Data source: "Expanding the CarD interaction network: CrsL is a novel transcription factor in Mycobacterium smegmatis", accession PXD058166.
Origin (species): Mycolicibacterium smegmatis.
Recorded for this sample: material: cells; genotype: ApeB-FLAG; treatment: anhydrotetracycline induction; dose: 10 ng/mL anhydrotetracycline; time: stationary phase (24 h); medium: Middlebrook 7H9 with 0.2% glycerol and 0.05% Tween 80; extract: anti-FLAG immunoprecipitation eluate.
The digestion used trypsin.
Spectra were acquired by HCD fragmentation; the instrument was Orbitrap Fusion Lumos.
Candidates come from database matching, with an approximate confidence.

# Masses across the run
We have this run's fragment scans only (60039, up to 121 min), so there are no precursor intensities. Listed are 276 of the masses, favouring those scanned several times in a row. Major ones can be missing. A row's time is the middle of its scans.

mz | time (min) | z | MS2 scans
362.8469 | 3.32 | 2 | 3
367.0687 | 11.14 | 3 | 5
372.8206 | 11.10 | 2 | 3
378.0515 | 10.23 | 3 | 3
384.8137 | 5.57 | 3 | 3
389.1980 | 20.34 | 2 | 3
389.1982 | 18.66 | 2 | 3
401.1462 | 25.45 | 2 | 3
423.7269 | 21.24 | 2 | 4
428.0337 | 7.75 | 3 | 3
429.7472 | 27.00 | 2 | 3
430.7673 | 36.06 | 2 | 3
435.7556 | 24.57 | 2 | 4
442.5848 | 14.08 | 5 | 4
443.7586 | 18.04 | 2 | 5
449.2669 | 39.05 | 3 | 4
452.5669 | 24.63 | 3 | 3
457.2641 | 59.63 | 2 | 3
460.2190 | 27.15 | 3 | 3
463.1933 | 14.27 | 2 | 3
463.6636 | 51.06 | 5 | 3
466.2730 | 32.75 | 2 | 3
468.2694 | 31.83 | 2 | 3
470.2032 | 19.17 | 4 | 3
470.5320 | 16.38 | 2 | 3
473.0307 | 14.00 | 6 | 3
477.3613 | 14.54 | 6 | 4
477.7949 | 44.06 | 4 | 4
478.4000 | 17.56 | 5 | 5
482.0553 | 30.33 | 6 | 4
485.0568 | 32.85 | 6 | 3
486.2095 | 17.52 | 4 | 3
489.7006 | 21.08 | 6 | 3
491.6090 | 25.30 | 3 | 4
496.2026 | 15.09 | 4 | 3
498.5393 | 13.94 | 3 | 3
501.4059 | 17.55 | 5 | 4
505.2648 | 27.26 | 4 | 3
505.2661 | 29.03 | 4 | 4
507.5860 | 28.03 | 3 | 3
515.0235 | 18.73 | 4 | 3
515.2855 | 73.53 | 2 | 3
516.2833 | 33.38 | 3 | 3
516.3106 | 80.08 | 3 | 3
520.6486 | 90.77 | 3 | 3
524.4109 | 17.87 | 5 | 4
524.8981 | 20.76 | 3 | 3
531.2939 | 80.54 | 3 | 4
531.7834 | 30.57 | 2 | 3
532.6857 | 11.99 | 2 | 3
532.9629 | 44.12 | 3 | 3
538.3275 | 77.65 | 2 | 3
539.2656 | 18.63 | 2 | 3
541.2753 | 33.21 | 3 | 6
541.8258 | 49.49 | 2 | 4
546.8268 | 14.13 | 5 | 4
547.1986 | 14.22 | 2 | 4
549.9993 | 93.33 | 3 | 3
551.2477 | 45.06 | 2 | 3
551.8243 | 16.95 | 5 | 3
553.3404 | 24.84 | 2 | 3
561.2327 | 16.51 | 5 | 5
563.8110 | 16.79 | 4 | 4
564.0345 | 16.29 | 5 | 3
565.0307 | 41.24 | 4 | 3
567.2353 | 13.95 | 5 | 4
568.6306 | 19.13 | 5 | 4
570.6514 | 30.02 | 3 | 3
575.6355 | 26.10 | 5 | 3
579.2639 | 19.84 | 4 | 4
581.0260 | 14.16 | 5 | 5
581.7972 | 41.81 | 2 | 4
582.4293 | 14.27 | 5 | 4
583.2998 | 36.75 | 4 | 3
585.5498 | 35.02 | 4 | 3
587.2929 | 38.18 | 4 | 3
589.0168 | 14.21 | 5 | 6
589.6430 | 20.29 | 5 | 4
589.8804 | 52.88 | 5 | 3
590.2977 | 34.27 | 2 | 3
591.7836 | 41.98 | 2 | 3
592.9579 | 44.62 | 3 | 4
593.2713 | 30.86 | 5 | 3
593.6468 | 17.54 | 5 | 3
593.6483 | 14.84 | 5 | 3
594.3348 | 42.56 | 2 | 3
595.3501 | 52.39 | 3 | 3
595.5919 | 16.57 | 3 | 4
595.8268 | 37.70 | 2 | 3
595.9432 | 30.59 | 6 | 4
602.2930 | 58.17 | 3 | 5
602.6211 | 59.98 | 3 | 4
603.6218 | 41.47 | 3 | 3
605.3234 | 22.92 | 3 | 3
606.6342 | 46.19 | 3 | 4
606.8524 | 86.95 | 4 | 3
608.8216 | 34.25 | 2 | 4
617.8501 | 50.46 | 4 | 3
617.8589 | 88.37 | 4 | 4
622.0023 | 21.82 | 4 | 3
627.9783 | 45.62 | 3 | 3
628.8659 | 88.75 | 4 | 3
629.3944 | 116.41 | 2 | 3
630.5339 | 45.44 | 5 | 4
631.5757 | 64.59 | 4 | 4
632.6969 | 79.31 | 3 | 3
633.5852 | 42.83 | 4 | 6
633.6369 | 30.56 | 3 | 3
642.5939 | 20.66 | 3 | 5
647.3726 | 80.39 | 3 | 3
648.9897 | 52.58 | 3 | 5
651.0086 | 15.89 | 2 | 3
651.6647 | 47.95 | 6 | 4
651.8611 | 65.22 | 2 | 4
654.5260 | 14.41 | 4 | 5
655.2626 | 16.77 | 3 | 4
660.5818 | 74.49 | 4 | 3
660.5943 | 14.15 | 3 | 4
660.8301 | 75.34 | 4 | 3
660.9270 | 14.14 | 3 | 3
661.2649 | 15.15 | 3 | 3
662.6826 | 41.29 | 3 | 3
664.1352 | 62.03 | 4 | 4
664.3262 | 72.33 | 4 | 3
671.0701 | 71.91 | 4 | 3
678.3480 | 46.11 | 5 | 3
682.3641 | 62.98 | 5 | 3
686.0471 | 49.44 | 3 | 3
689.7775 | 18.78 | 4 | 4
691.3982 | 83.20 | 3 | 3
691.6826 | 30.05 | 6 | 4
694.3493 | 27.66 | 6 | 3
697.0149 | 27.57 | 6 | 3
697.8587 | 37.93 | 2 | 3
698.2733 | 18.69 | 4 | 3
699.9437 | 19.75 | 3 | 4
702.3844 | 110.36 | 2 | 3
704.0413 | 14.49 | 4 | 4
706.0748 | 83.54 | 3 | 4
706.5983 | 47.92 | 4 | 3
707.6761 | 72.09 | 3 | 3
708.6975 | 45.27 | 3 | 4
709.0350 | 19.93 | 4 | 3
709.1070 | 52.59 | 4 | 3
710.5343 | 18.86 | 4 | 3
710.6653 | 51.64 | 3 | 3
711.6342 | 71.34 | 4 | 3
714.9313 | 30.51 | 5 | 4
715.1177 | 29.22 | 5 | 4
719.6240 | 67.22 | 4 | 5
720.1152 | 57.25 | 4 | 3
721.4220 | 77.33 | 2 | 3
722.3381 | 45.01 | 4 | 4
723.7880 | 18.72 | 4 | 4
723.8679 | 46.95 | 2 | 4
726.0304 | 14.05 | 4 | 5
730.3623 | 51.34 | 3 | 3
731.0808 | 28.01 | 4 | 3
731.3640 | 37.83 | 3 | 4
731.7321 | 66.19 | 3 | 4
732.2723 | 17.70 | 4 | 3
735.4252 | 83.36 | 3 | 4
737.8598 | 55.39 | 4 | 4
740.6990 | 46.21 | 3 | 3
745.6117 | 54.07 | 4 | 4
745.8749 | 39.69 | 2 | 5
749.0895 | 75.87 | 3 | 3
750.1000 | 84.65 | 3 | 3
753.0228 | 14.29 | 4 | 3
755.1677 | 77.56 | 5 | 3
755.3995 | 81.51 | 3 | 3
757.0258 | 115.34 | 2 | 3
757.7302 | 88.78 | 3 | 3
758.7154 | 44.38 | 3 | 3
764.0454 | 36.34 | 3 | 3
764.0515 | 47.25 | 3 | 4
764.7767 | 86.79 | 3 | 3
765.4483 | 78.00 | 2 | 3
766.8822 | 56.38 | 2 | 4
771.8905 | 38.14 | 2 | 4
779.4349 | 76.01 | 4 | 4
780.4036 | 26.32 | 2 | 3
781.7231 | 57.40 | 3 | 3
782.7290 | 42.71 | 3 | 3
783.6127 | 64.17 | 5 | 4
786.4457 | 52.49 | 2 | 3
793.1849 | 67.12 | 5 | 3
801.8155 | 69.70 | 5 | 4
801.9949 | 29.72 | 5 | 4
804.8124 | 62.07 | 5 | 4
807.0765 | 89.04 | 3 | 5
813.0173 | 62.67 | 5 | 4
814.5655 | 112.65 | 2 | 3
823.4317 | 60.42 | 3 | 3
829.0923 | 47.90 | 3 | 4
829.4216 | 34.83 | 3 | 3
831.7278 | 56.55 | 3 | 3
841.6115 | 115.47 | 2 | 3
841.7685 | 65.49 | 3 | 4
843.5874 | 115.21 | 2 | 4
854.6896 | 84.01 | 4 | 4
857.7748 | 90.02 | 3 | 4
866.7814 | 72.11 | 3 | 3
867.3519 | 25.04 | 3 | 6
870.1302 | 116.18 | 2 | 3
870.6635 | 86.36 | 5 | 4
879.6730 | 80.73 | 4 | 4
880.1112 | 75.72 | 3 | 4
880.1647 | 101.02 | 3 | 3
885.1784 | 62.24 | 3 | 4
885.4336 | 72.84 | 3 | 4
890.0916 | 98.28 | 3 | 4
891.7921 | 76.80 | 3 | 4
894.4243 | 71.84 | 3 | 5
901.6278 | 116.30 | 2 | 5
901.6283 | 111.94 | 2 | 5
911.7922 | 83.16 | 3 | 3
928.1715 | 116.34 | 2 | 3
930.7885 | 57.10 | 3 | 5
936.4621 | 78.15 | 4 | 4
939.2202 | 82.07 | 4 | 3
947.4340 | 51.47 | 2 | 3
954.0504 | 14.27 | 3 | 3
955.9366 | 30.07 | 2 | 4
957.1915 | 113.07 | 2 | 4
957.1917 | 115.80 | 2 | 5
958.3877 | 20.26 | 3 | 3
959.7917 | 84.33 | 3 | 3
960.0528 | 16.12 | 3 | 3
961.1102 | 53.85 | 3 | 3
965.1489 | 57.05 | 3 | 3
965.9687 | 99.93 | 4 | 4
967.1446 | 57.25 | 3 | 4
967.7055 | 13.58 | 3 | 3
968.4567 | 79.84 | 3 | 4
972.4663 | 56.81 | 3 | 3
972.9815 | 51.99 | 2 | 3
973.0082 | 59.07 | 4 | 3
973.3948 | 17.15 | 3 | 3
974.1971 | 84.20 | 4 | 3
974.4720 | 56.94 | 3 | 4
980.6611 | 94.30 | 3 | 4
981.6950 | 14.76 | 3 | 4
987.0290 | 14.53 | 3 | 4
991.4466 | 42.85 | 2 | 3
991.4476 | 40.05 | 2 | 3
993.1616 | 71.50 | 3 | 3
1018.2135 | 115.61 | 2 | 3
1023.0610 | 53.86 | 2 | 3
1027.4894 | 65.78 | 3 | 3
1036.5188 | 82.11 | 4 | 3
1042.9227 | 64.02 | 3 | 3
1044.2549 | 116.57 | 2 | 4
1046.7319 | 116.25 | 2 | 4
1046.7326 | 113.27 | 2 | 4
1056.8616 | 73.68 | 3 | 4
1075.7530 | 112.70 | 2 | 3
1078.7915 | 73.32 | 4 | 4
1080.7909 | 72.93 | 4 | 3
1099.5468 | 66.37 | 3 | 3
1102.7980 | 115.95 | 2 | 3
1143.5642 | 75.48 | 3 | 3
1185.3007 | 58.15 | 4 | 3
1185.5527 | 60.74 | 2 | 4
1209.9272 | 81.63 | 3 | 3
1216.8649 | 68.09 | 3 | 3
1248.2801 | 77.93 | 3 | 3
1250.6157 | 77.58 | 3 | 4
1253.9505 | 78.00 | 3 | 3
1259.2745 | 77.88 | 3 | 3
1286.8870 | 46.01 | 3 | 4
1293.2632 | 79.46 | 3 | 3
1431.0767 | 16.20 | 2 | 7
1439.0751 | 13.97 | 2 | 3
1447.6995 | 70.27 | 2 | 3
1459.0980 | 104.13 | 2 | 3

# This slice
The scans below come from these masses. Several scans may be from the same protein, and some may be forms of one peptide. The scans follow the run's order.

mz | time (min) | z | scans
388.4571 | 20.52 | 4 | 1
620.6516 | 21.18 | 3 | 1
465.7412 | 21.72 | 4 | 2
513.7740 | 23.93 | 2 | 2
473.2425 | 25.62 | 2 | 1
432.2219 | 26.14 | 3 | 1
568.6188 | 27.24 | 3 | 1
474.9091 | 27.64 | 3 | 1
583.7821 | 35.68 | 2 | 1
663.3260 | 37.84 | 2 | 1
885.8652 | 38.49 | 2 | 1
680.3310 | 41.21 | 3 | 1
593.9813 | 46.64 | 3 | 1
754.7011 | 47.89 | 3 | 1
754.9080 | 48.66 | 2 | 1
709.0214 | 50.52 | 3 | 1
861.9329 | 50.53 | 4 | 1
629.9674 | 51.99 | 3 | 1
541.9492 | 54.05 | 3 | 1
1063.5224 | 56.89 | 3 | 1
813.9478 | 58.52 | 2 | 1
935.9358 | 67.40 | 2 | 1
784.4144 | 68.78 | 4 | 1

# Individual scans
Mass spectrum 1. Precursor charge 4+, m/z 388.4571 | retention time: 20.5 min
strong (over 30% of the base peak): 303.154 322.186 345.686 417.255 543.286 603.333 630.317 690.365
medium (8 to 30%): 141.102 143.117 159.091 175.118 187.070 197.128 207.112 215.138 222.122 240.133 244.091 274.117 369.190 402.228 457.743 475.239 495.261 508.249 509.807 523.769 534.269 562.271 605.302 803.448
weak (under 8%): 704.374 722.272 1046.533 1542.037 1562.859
Annotation: 159.091: immonium W | 187.070: int. GE | 240.133: b(2)-NH3 | 244.091: int. GGE | 274.117: int. SW | 345.686: y(5)++ | 402.228: y(6)++ | 417.255: y(3) | 457.743: y(7)-H2O++ | 495.261: y(8)++ | 523.769: y(9)++ | 603.333: y(4) | 690.365: y(5) | 803.448: y(6) | 1046.533: y(9)
Peptide: QKFTGGELSWNRK [99%]
From: LGFP repeat protein (MSMEG_2739, A0QVY4)

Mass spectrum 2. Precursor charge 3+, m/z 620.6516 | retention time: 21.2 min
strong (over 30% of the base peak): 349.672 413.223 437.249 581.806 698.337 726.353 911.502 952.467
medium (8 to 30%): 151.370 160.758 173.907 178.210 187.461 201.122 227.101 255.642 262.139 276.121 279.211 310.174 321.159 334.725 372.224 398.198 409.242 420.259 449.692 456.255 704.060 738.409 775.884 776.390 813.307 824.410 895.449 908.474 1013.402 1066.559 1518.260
Annotation: 255.642: b(6)++ | 310.174: y(2) | 321.159: b(7)++ | 349.672: b(8)++ | 398.198: b(9)++ | 409.242: y(3) | 413.223: b(5) | 581.806: y(11)++ | 698.337: b(8) | 726.353: b(16)++ | 775.884: b(17)++ | 776.390: b(17)++ isotope | 824.410: y(7) | 895.449: y(8) | 908.474: b(10) | 952.467: y(9)
Peptide: RAAGGPMGPLGAKDGDVYK [99%]
From: LGFP repeat protein (MSMEG_2739, A0QVY4)

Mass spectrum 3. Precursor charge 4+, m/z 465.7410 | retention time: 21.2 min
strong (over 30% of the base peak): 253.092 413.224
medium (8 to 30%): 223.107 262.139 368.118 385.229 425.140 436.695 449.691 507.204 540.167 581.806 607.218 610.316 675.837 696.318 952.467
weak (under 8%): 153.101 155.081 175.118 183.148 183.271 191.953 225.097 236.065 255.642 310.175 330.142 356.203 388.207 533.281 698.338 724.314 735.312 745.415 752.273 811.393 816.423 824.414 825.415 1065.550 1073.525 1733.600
Same neutral mass as scan 2, in a different charge state and at about the same time. Shared peaks include that scan's b(5), b(6)++, b(8), y(2), y(7), y(9) and y(11)++.
Annotation: 155.081: int. GP | 255.642: b(6)++ | 310.175: y(2) | 356.203: b(4) | 385.229: a(5) | 388.207: y(11)+++ | 413.224: b(5) | 533.281: y(10)++ | 581.806: y(11)++ | 610.316: y(12)++ | 675.837: y(13)++ | 696.318: y(6) | 698.338: b(8) | 824.414: y(7) | 825.415: y(7) isotope | 952.467: y(9) | 1065.550: y(10)
Peptide: RAAGGPMGPLGAKDGDVYK [99%]
From: LGFP repeat protein (MSMEG_2739, A0QVY4)

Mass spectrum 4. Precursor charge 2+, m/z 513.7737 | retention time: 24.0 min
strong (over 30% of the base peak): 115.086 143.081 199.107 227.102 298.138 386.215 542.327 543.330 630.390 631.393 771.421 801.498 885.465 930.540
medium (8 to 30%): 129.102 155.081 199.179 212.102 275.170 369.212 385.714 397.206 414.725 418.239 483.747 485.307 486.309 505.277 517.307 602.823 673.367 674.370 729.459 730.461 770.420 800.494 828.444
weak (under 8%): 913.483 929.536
Annotation: 115.086: a(2) | 129.102: y(1)-H2O | 143.081: b(2) | 275.170: y(3) | 385.714: y(8)++ | 485.307: y(5) | 542.327: y(6) | 673.367: y(7) | 770.420: y(8)
Peptide: AAGGPMGPLGAK [99%]
From: LGFP repeat protein (MSMEG_2739, A0QVY4)
Further peaks fit a co-eluting peptide: PEAVIVATAR [z=2] - 227.102: b(2) | 298.138: b(3) | 397.206: b(4) | 418.239: y(4) | 517.307: y(5) | 630.390: y(6) | 729.459: y(7) | 800.494: y(8) | 929.536: y(9)

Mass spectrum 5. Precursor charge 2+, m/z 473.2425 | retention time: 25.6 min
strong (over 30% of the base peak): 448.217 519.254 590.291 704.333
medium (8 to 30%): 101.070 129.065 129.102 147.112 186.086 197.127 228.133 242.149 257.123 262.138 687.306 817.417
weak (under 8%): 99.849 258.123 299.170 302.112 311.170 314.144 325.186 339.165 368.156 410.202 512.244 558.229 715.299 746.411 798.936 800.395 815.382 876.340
Annotation: 101.070: a(2) | 129.065: b(2) | 129.102: y(1)-H2O | 147.112: y(1) | 186.086: int. NA | 228.133: int. IN | 242.149: b(3) | 257.123: int. NAA | 258.123: int. AW | 262.138: y(2) | 299.170: int. AIN | 302.112: int. WD | 339.165: b(4)-NH3 | 410.202: b(5)-NH3 | 448.217: y(3) | 519.254: y(4) | 590.291: y(5) | 687.306: y(6)-NH3 | 704.333: y(6) | 800.395: y(7)-NH3 | 817.417: y(7)
Peptide: GAINAAWDK [99%]
From: LGFP repeat protein (MSMEG_2739, A0QVY4)

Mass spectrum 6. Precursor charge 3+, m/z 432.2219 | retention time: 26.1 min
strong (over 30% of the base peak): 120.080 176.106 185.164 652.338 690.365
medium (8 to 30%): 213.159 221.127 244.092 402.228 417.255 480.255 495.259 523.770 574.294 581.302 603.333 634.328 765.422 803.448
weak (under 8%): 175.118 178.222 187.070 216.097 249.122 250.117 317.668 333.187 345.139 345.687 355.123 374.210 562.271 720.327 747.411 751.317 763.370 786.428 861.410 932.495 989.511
Against scan 1, this peptide measures about 256.16 Da lighter. Shared peaks include scan 1's y(3), y(4), y(5), y(5)++, y(6), y(6)++, y(8)++ and y(9)++.
Annotation: 120.080: immonium F | 187.070: int. GE | 216.097: int. TGG | 221.127: a(2) | 244.092: int. GGE | 249.122: b(2) | 345.139: int. TGGE | 345.687: y(5)++ | 402.228: y(6)++ | 417.255: y(3) | 495.259: y(8)++ | 523.770: y(9)++ | 574.294: y(10)++ | 603.333: y(4) | 690.365: y(5) | 786.428: y(6)-NH3 | 803.448: y(6) | 932.495: y(7) | 989.511: y(8)
Peptide: FTGGELSWNRK [99%]
From: LGFP repeat protein (MSMEG_2739, A0QVY4)

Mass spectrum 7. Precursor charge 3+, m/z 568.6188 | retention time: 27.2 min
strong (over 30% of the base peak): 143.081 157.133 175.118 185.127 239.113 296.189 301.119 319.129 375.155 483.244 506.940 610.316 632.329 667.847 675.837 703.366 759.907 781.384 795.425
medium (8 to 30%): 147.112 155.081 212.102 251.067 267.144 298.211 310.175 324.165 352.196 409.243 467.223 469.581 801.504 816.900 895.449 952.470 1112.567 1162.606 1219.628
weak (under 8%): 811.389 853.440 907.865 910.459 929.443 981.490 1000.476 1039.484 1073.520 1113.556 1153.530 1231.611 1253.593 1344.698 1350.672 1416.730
Relative to scan 2, the neutral mass is about 156.10 Da lighter. The peaks in common include that scan's y(2), y(3), y(8) and y(9).
Annotation: 143.081: b(2) | 147.112: y(1) | 212.102: int. GGP | 239.113: b(4)-H2O | 310.175: y(2) | 409.243: y(3) | 610.316: y(12)++ | 675.837: y(13)++ | 781.384: y(16)++ | 816.900: y(17)++ | 895.449: y(8) | 952.470: y(9) | 1162.606: y(11) | 1219.628: y(12) | 1350.672: y(13)
Peptide: AAGGPMGPLGAKDGDVYK [99%]
From: LGFP repeat protein (MSMEG_2739, A0QVY4)

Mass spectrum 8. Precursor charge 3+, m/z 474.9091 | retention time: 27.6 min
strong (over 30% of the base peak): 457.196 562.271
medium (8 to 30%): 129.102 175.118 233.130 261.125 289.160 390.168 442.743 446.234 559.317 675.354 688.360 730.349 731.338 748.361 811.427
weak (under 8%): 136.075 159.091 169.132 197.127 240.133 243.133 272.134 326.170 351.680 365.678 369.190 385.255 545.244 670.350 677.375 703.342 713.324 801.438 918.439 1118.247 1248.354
Against scan 1, this peptide measures about 128.09 Da lighter. Moved by the same mass: that scan's y(3) to 289.160 (y(2) here), y(5) to 562.271 (y(4) here), y(6) to 675.354 (y(5) here), y(9) to 918.439 (y(8) here).
Annotation: 159.091: immonium W | 175.118: y(1) | 240.133: b(2)-NH3 | 243.133: int. EL | 272.134: y(2)-NH3 | 289.160: y(2) | 365.678: b(7)-H2O++ | 545.244: y(4)-NH3 | 562.271: y(4) | 675.354: y(5) | 730.349: b(7)-H2O | 731.338: b(7)-NH3 | 748.361: b(7) | 918.439: y(8)
Peptide: QKFTGGELSWNR [90%]
From: LGFP repeat protein (MSMEG_2739, A0QVY4)

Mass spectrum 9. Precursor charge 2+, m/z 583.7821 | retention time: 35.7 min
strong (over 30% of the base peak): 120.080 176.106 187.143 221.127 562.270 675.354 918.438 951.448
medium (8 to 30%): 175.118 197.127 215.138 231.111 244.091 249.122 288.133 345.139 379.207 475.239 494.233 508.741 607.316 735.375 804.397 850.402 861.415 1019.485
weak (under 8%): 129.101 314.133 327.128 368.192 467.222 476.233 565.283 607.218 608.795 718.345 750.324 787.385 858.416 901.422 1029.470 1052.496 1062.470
Against scan 6, this peptide measures about 128.09 Da lighter. Shared peaks include that scan's b(2). Moved by the same mass: that scan's y(4) to 475.239 (y(3) here), y(5) to 562.270 (y(4) here), y(6) to 675.354 (y(5) here), y(7) to 804.397 (y(6) here), y(8) to 861.415 (y(7) here).
Annotation: 120.080: immonium F | 175.118: y(1) | 221.127: a(2) | 231.111: b(2)-H2O | 244.091: int. GGE | 249.122: b(2) | 288.133: b(3)-H2O | 345.139: int. TGGE | 475.239: y(3) | 562.270: y(4) | 675.354: y(5) | 804.397: y(6) | 861.415: y(7) | 918.438: y(8) | 1019.485: y(9)
Peptide: FTGGELSWNR [99%]
From: LGFP repeat protein (MSMEG_2739, A0QVY4)
Further peaks fit a co-eluting peptide: LTTDQLDGFR [z=2] - 215.138: b(2) | 379.207: y(3) | 494.233: y(4) | 607.316: y(5) | 735.375: y(6) | 850.402: y(7) | 951.448: y(8) | 1052.496: y(9)

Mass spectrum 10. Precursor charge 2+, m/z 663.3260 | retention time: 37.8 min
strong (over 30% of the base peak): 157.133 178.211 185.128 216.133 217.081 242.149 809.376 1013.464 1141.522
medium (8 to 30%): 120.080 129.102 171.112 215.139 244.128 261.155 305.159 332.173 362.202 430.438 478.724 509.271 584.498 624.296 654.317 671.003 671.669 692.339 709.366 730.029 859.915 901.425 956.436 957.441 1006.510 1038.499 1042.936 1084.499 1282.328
Annotation: 120.080: immonium F | 129.102: y(1)-H2O | 157.133: a(2) | 171.112: int. IG | 185.128: b(2) | 242.149: b(3) | 244.128: y(3)-NH3 | 261.155: y(3) | 362.202: y(4) | 478.724: y(9)++ | 509.271: y(5) | 624.296: y(6) | 654.317: prec-H2O++ | 809.376: y(8) | 956.436: y(9) | 1013.464: y(10) | 1084.499: y(11) | 1141.522: y(12)
Peptide: AIGAGFGQDFTGGK [99%]
From: LGFP repeat protein (MSMEG_2739, A0QVY4)

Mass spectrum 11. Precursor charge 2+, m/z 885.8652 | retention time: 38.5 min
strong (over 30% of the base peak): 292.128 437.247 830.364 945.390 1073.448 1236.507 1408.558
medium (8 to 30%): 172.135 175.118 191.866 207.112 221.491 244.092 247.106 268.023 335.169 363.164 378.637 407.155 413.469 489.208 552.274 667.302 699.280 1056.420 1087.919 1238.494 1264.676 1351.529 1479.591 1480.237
Annotation: 175.118: y(1) | 244.092: int. QD | 292.128: b(3) | 335.169: a(4) | 363.164: b(4) | 407.155: int. DYQ | 437.247: y(3) | 552.274: y(4) | 667.302: y(5) | 830.364: y(6) | 945.390: y(7) | 1056.420: y(8)-NH3 | 1073.448: y(8) | 1236.507: y(9) | 1351.529: y(10) | 1408.558: y(11) | 1479.591: y(12)
Peptide: GAYAGDYQDYDDYVR [99%]
From: MmpS3 protein (MSMEG_1932, A0QTR1)

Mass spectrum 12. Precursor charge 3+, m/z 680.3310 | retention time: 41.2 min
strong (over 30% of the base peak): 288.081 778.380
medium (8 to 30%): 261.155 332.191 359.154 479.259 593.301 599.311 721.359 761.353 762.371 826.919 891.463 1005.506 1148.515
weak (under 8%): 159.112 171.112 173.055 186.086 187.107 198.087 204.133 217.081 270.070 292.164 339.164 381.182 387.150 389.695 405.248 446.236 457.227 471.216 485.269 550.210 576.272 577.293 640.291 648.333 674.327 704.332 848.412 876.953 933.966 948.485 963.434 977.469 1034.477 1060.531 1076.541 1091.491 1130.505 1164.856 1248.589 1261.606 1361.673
Annotation: 171.112: int. IG | 173.055: b(2) | 186.086: int. GQ | 187.107: y(2)-NH3 | 204.133: y(2) | 261.155: y(3) | 270.070: b(3)-H2O | 288.081: b(3) | 292.164: int. YK | 332.191: y(4) | 359.154: a(4) | 381.182: y(8)-NH3++ | 387.150: b(4) | 389.695: y(8)++ | 405.248: int. YKI | 446.236: y(9)++ | 479.259: y(5) | 550.210: b(5) | 576.272: y(6)-NH3 | 593.301: y(6) | 674.327: prec-H2O+++ | 704.332: y(7)-NH3 | 721.359: y(7) | 761.353: y(8)-NH3 | 778.380: y(8) | 826.919: y(17)++ | 848.412: b(8) | 891.463: y(9) | 933.966: y(19)++ | 948.485: y(10) | 963.434: b(9) | 1005.506: y(11) | 1034.477: b(10) | 1076.541: y(12) | 1091.491: b(11) | 1130.505: b(12)-H2O | 1148.515: b(12) | 1248.589: y(14) | 1261.606: b(13) | 1361.673: y(15)
Peptide: DGDVYKIGDAGGLGQNFAGGK [99%]
From: LGFP repeat protein (MSMEG_2739, A0QVY4)

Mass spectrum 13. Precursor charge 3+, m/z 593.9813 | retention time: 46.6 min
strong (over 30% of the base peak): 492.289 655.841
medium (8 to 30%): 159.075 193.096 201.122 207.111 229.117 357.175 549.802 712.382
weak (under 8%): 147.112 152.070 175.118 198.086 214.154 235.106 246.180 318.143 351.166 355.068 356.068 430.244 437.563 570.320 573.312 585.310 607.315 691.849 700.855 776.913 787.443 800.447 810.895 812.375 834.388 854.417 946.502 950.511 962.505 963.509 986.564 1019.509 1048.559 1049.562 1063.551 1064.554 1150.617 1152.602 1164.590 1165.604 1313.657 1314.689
Annotation: 159.075: int. AS | 175.118: y(1) | 201.122: a(2) | 229.117: b(2) | 357.175: b(3) | 492.289: y(10)++ | 549.802: y(11)++ | 607.315: y(12)++ | 655.841: y(13)++ | 712.382: y(14)++
Peptide: DLQIPDDPASAIAAARR [90%]
From: LGFP repeat protein (MSMEG_2739, A0QVY4)

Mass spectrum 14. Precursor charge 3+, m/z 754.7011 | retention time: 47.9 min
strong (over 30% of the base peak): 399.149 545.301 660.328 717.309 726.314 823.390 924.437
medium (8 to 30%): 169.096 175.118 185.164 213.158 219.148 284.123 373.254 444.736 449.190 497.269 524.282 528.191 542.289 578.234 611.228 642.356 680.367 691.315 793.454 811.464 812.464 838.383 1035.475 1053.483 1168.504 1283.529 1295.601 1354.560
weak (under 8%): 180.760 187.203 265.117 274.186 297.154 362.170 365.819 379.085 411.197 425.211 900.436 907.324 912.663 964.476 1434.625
Annotation: 169.096: int. PA | 175.118: y(1) | 265.117: int. TY | 274.186: y(2) | 284.123: int. PAD | 297.154: b(4)-H2O | 373.254: y(3) | 399.149: int. PADD | 425.211: b(6)-H2O | 524.282: b(7)-H2O | 528.191: int. PADDE | 542.289: b(7) | 545.301: y(5) | 660.328: y(6) | 717.309: y(13)-H2O++ | 726.314: y(13)++ | 793.454: b(10)-H2O | 811.464: b(10) | 823.390: y(7) | 924.437: y(8) | 1035.475: y(9)-H2O | 1053.483: y(9) | 1168.504: y(10) | 1283.529: y(11) | 1354.560: y(12)
Peptide: LGGSAGVLGVPADDETYDGDVVR [99%]
From: LGFP repeat protein (MSMEG_2739, A0QVY4)
Further peaks fit a co-eluting peptide: LVAGDTLFLEGC[+57.0215]GR [z=2] - 213.158: b(2) | 449.190: y(4) | 578.234: y(5) | 691.315: y(6) | 838.383: y(7) | 1295.601: y(12)

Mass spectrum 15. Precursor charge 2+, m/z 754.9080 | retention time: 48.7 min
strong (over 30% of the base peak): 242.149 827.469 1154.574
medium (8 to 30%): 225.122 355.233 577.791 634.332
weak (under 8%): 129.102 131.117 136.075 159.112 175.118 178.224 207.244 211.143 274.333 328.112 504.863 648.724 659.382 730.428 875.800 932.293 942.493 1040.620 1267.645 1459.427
Annotation: 175.118: y(1) | 211.143: int. IP | 225.122: b(2)-NH3 | 242.149: b(2) | 328.112: int. PDD | 355.233: b(3) | 577.791: y(12)++ | 634.332: y(13)++ | 659.382: y(7) | 827.469: y(9) | 942.493: y(10) | 1154.574: y(12)
Peptide: LQIPDDPASAIAAAR [99%]
From: LGFP repeat protein (MSMEG_2739, A0QVY4)

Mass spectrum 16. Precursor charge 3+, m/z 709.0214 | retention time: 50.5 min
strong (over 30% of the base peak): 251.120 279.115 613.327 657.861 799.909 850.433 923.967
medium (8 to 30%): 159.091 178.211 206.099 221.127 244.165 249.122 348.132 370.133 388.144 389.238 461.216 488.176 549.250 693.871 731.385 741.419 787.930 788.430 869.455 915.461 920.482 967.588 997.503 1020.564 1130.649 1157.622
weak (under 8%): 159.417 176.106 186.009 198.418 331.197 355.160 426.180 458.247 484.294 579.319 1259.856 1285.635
Annotation: 221.127: int. FT-CO | 249.122: int. FT | 251.120: a(2) | 279.115: b(2) | 389.238: y(3) | 426.180: b(3) | 579.319: y(10)++ | 693.871: y(13)++ | 741.419: y(7)-NH3 | 799.909: y(15)++ | 850.433: y(16)++ | 915.461: y(17)-NH3++ | 923.967: y(17)++ | 997.503: y(18)++ | 1020.564: y(9) | 1157.622: y(10)
Peptide: MFFTPDTGAHYVQGAILEK [90%]
From: LGFP repeat protein (MSMEG_2739, A0QVY4)

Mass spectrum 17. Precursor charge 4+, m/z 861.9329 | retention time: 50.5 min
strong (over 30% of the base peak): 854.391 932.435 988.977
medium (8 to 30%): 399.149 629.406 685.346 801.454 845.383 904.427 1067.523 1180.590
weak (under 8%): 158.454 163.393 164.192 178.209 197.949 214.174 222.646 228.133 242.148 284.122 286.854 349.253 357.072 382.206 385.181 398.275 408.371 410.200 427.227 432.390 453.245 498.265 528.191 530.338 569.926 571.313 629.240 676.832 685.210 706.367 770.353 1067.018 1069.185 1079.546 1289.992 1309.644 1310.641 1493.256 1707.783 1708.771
Annotation: 228.133: int. IN | 242.148: b(3) | 284.122: int. PAD | 399.149: int. PADD | 410.200: b(5)-NH3 | 427.227: b(5) | 498.265: b(6) | 528.191: int. PADDE | 530.338: y(4) | 569.926: y(15)+++ | 629.240: int. PADDET | 629.406: y(5) | 676.832: b(15)-NH3++ | 685.346: b(15)++ | 770.353: y(13)++ | 801.454: y(7) | 845.383: y(15)-H2O++ | 854.391: y(15)++ | 932.435: y(17)++ | 988.977: y(18)++ | 1067.018: y(20)++ | 1067.523: y(20)++ isotope | 1079.546: y(9) | 1180.590: y(10) | 1309.644: y(11) | 1310.641: y(11) isotope | 1707.783: y(15)
Peptide: GAINAAWDKLGGSAGVLGVPADDETYDGDVVRQK [90%]
From: LGFP repeat protein (MSMEG_2739, A0QVY4)

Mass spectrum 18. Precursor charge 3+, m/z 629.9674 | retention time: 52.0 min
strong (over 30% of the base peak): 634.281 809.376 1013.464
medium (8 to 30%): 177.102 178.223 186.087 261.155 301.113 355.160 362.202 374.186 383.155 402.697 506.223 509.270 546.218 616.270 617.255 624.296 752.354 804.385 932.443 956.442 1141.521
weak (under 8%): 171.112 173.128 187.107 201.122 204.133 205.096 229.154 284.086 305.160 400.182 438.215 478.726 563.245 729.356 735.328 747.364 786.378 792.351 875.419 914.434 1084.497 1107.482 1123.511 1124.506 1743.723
Compared with scan 10, the neutral mass is about 562.24 Da heavier. The peaks in common include scan 10's y(5), y(6), y(8), y(9), y(9)++, y(10), y(11) and y(12). Moved by the same mass: scan 10's b(2) to 747.364 (b(7) here), b(3) to 804.385 (b(8) here).
Annotation: 171.112: int. IG | 177.102: int. GF-CO | 186.087: b(2) | 187.107: y(2)-NH3 | 204.133: y(2) | 205.096: int. GF | 261.155: y(3) | 284.086: b(3)-NH3 | 301.113: b(3) | 362.202: y(4) | 383.155: b(4)-NH3 | 400.182: b(4) | 478.726: y(9)++ | 509.270: y(5) | 546.218: b(5)-NH3 | 563.245: b(5) | 616.270: b(6)-H2O | 617.255: b(6)-NH3 | 624.296: y(6) | 634.281: b(6) | 729.356: b(7)-H2O | 735.328: y(7)-NH3 | 747.364: b(7) | 752.354: y(7) | 786.378: b(8)-H2O | 792.351: y(8)-NH3 | 804.385: b(8) | 809.376: y(8) | 875.419: b(9) | 914.434: b(10)-H2O | 932.443: b(10) | 956.442: y(9) | 1013.464: y(10) | 1084.497: y(11) | 1123.511: y(12)-H2O | 1124.506: y(12)-NH3 | 1141.521: y(12)
Peptide: QGDVYAIGAGFGQDFTGGK [99%]
From: LGFP repeat protein (MSMEG_2739, A0QVY4)

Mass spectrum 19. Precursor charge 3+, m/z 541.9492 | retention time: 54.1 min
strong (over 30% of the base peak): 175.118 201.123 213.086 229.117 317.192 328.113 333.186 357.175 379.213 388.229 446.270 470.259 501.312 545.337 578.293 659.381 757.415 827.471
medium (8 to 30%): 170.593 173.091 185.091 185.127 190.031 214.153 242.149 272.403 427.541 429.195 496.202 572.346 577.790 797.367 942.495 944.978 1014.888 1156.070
Relative to scan 15, this peptide measures about 115.02 Da heavier. Recurring here: that scan's y(1), y(7), y(9), y(10) and y(12)++. Moved by the same mass: that scan's b(2) to 357.175 (b(3) here), b(3) to 470.259 (b(4) here).
Annotation: 175.118: y(1) | 185.091: int. PD-CO | 185.127: int. AI | 201.123: a(2) | 213.086: int. PD | 214.153: int. LQ-CO | 229.117: b(2) | 242.149: int. LQ | 317.192: y(3) | 328.113: int. PDD | 357.175: b(3) | 388.229: y(4) | 470.259: b(4) | 496.202: int. PDDPA | 501.312: y(5) | 572.346: y(6) | 577.790: y(12)++ | 578.293: y(12)++ isotope | 659.381: y(7) | 797.367: b(7) | 827.471: y(9) | 942.495: y(10)
Peptide: DLQIPDDPASAIAAAR [99%]
From: LGFP repeat protein (MSMEG_2739, A0QVY4)

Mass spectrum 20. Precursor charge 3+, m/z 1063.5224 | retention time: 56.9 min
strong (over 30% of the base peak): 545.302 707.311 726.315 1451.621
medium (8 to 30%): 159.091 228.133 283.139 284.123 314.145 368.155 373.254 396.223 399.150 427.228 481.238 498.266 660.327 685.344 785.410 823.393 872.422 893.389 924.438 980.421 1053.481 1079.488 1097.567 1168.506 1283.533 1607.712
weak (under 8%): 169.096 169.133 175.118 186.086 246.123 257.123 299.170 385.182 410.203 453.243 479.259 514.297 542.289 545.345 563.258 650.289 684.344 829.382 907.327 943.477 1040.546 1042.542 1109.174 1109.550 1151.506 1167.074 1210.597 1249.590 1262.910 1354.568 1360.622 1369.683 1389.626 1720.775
Relative to scan 17, this peptide measures about 256.16 Da lighter. Recurring here: scan 17's b(5), b(6) and b(15)++. Shifted by that mass: scan 17's y(5) to 373.254 (y(3) here), y(7) to 545.302 (y(5) here), y(9) to 823.393 (y(7) here), y(10) to 924.438 (y(8) here), y(11) to 1053.481 (y(9) here).
Annotation: 159.091: immonium W | 169.096: int. PA | 175.118: y(1) | 186.086: int. NA | 228.133: int. IN | 257.123: int. NAA | 284.123: int. PAD | 299.170: int. AIN | 373.254: y(3) | 399.150: int. PADD | 410.203: b(5)-NH3 | 427.228: b(5) | 481.238: b(6)-NH3 | 498.266: b(6) | 545.302: y(5) | 660.327: y(6) | 684.344: b(7) | 685.344: b(15)++ | 726.315: y(13)++ | 823.393: y(7) | 924.438: y(8) | 1040.546: b(10) | 1053.481: y(9) | 1097.567: b(11) | 1168.506: y(10) | 1283.533: y(11) | 1354.568: y(12) | 1369.683: b(15) | 1451.621: y(13) | 1607.712: y(15)
Peptide: GAINAAWDKLGGSAGVLGVPADDETYDGDVVR [99%]
From: LGFP repeat protein (MSMEG_2739, A0QVY4)

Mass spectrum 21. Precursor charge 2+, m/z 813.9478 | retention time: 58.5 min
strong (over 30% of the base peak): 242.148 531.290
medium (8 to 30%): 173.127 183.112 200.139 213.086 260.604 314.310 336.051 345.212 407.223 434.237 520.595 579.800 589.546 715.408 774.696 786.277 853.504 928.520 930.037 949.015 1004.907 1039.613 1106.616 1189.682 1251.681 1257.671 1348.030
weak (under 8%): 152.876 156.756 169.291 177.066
Annotation: 242.148: b(3) | 434.237: y(3) | 531.290: y(4) | 715.408: y(6) | 928.520: y(8) | 1257.671: y(11)
Peptide: GALQTDINVALPWTK [90%]
From: MmpS3 protein (MSMEG_1932, A0QTR1)
Further peaks fit a co-eluting peptide: QVELIGRLPALPDSVGPALVAPTK [z=3] - 345.212: y(3) | 853.504: y(9) | 1039.613: y(11) | 1251.681: y(13)

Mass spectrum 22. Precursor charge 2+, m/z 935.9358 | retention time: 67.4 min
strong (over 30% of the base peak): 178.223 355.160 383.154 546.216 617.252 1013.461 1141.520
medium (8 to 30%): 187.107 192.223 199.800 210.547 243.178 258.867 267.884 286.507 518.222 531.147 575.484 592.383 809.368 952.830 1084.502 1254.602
Relative to scan 18, this peptide measures about 17.02 Da lighter. Shared peaks include scan 18's y(8), y(10), y(11) and y(12). Moved by the same mass: that scan's b(4) to 383.154, b(5) to 546.216, b(6) to 617.252.
Annotation: 187.107: y(2)-NH3 | 355.160: a(4) | 383.154: b(4) | 518.222: a(5) | 546.216: b(5) | 617.252: b(6) | 809.368: y(8) | 1013.461: y(10) | 1084.502: y(11) | 1141.520: y(12) | 1254.602: y(13)
Peptide: [-17.0265]-QGDVYAIGAGFGQDFTGGK [90%]
From: LGFP repeat protein (MSMEG_2739, A0QVY4)

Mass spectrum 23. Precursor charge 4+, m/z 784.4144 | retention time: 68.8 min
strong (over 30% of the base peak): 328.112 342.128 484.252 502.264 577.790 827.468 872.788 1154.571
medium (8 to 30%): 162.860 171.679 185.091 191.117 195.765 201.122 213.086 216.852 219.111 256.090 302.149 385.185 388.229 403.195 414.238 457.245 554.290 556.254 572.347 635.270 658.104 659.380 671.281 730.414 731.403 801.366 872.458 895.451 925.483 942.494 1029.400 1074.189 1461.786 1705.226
Relative to scan 19, the neutral mass is about 1510.80 Da heavier. The peaks in common include that scan's y(4), y(6), y(7), y(9), y(10) and y(12)++.
Annotation: 185.091: int. PD-CO | 191.117: a(2) | 201.122: int. TV | 213.086: int. PD | 219.111: b(2) | 302.149: b(3)-H2O | 328.112: int. PDD | 388.229: y(4) | 403.195: b(4)-H2O | 414.238: y(9)++ | 502.264: b(5)-H2O | 572.347: y(6) | 577.790: y(12)++ | 659.380: y(7) | 730.414: y(8) | 827.468: y(9) | 872.458: y(25)+++ | 872.788: y(25)+++ isotope | 942.494: y(10) | 1154.571: y(12)
Peptide: AFTTVPPELADQLKDLQIPDDPASAIAAAR [90%]
From: LGFP repeat protein (MSMEG_2739, A0QVY4)

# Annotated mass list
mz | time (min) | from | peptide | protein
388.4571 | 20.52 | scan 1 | QKFTGGELSWNRK | LGFP repeat protein (A0QVY4)
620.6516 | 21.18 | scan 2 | RAAGGPMGPLGAKDGDVYK | LGFP repeat protein (A0QVY4)
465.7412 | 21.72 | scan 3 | RAAGGPMGPLGAKDGDVYK | LGFP repeat protein (A0QVY4)
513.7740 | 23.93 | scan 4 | AAGGPMGPLGAK | LGFP repeat protein (A0QVY4)
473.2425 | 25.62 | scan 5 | GAINAAWDK | LGFP repeat protein (A0QVY4)
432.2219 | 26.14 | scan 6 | FTGGELSWNRK | LGFP repeat protein (A0QVY4)
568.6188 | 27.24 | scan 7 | AAGGPMGPLGAKDGDVYK | LGFP repeat protein (A0QVY4)
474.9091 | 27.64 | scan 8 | QKFTGGELSWNR | LGFP repeat protein (A0QVY4)
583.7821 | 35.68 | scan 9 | FTGGELSWNR | LGFP repeat protein (A0QVY4)
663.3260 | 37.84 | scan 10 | AIGAGFGQDFTGGK | LGFP repeat protein (A0QVY4)
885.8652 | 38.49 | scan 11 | GAYAGDYQDYDDYVR | MmpS3 protein (A0QTR1)
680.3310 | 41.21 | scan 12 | DGDVYKIGDAGGLGQNFAGGK | LGFP repeat protein (A0QVY4)
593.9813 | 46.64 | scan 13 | DLQIPDDPASAIAAARR | LGFP repeat protein (A0QVY4)
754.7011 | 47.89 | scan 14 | LGGSAGVLGVPADDETYDGDVVR | LGFP repeat protein (A0QVY4)
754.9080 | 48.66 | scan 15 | LQIPDDPASAIAAAR | LGFP repeat protein (A0QVY4)
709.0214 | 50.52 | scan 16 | MFFTPDTGAHYVQGAILEK | LGFP repeat protein (A0QVY4)
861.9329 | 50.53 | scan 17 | GAINAAWDKLGGSAGVLGVPADDETYDGDVVRQK | LGFP repeat protein (A0QVY4)
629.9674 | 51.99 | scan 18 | QGDVYAIGAGFGQDFTGGK | LGFP repeat protein (A0QVY4)
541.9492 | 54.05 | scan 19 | DLQIPDDPASAIAAAR | LGFP repeat protein (A0QVY4)
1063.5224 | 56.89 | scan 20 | GAINAAWDKLGGSAGVLGVPADDETYDGDVVR | LGFP repeat protein (A0QVY4)
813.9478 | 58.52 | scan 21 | GALQTDINVALPWTK | MmpS3 protein (A0QTR1)
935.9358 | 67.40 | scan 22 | [-17.0265]-QGDVYAIGAGFGQDFTGGK | LGFP repeat protein (A0QVY4)
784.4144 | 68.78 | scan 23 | AFTTVPPELADQLKDLQIPDDPASAIAAAR | LGFP repeat protein (A0QVY4)

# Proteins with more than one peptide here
- Scans 1, 2, 3, 4, 5, 6, 7, 8, 9, 10, 12, 13, 14, 15, 16, 17, 18, 19, 20, 22 and 23: 19 peptides of LGFP repeat protein (MSMEG_2739, A0QVY4). These scans cover residues 63-100, 153-197 and 200-263 of its 811 residues.
- Scans 11 and 21: 2 peptides of MmpS3 protein (MSMEG_1932, A0QTR1). These scans cover residues 41-55 and 212-226 of its 274 residues.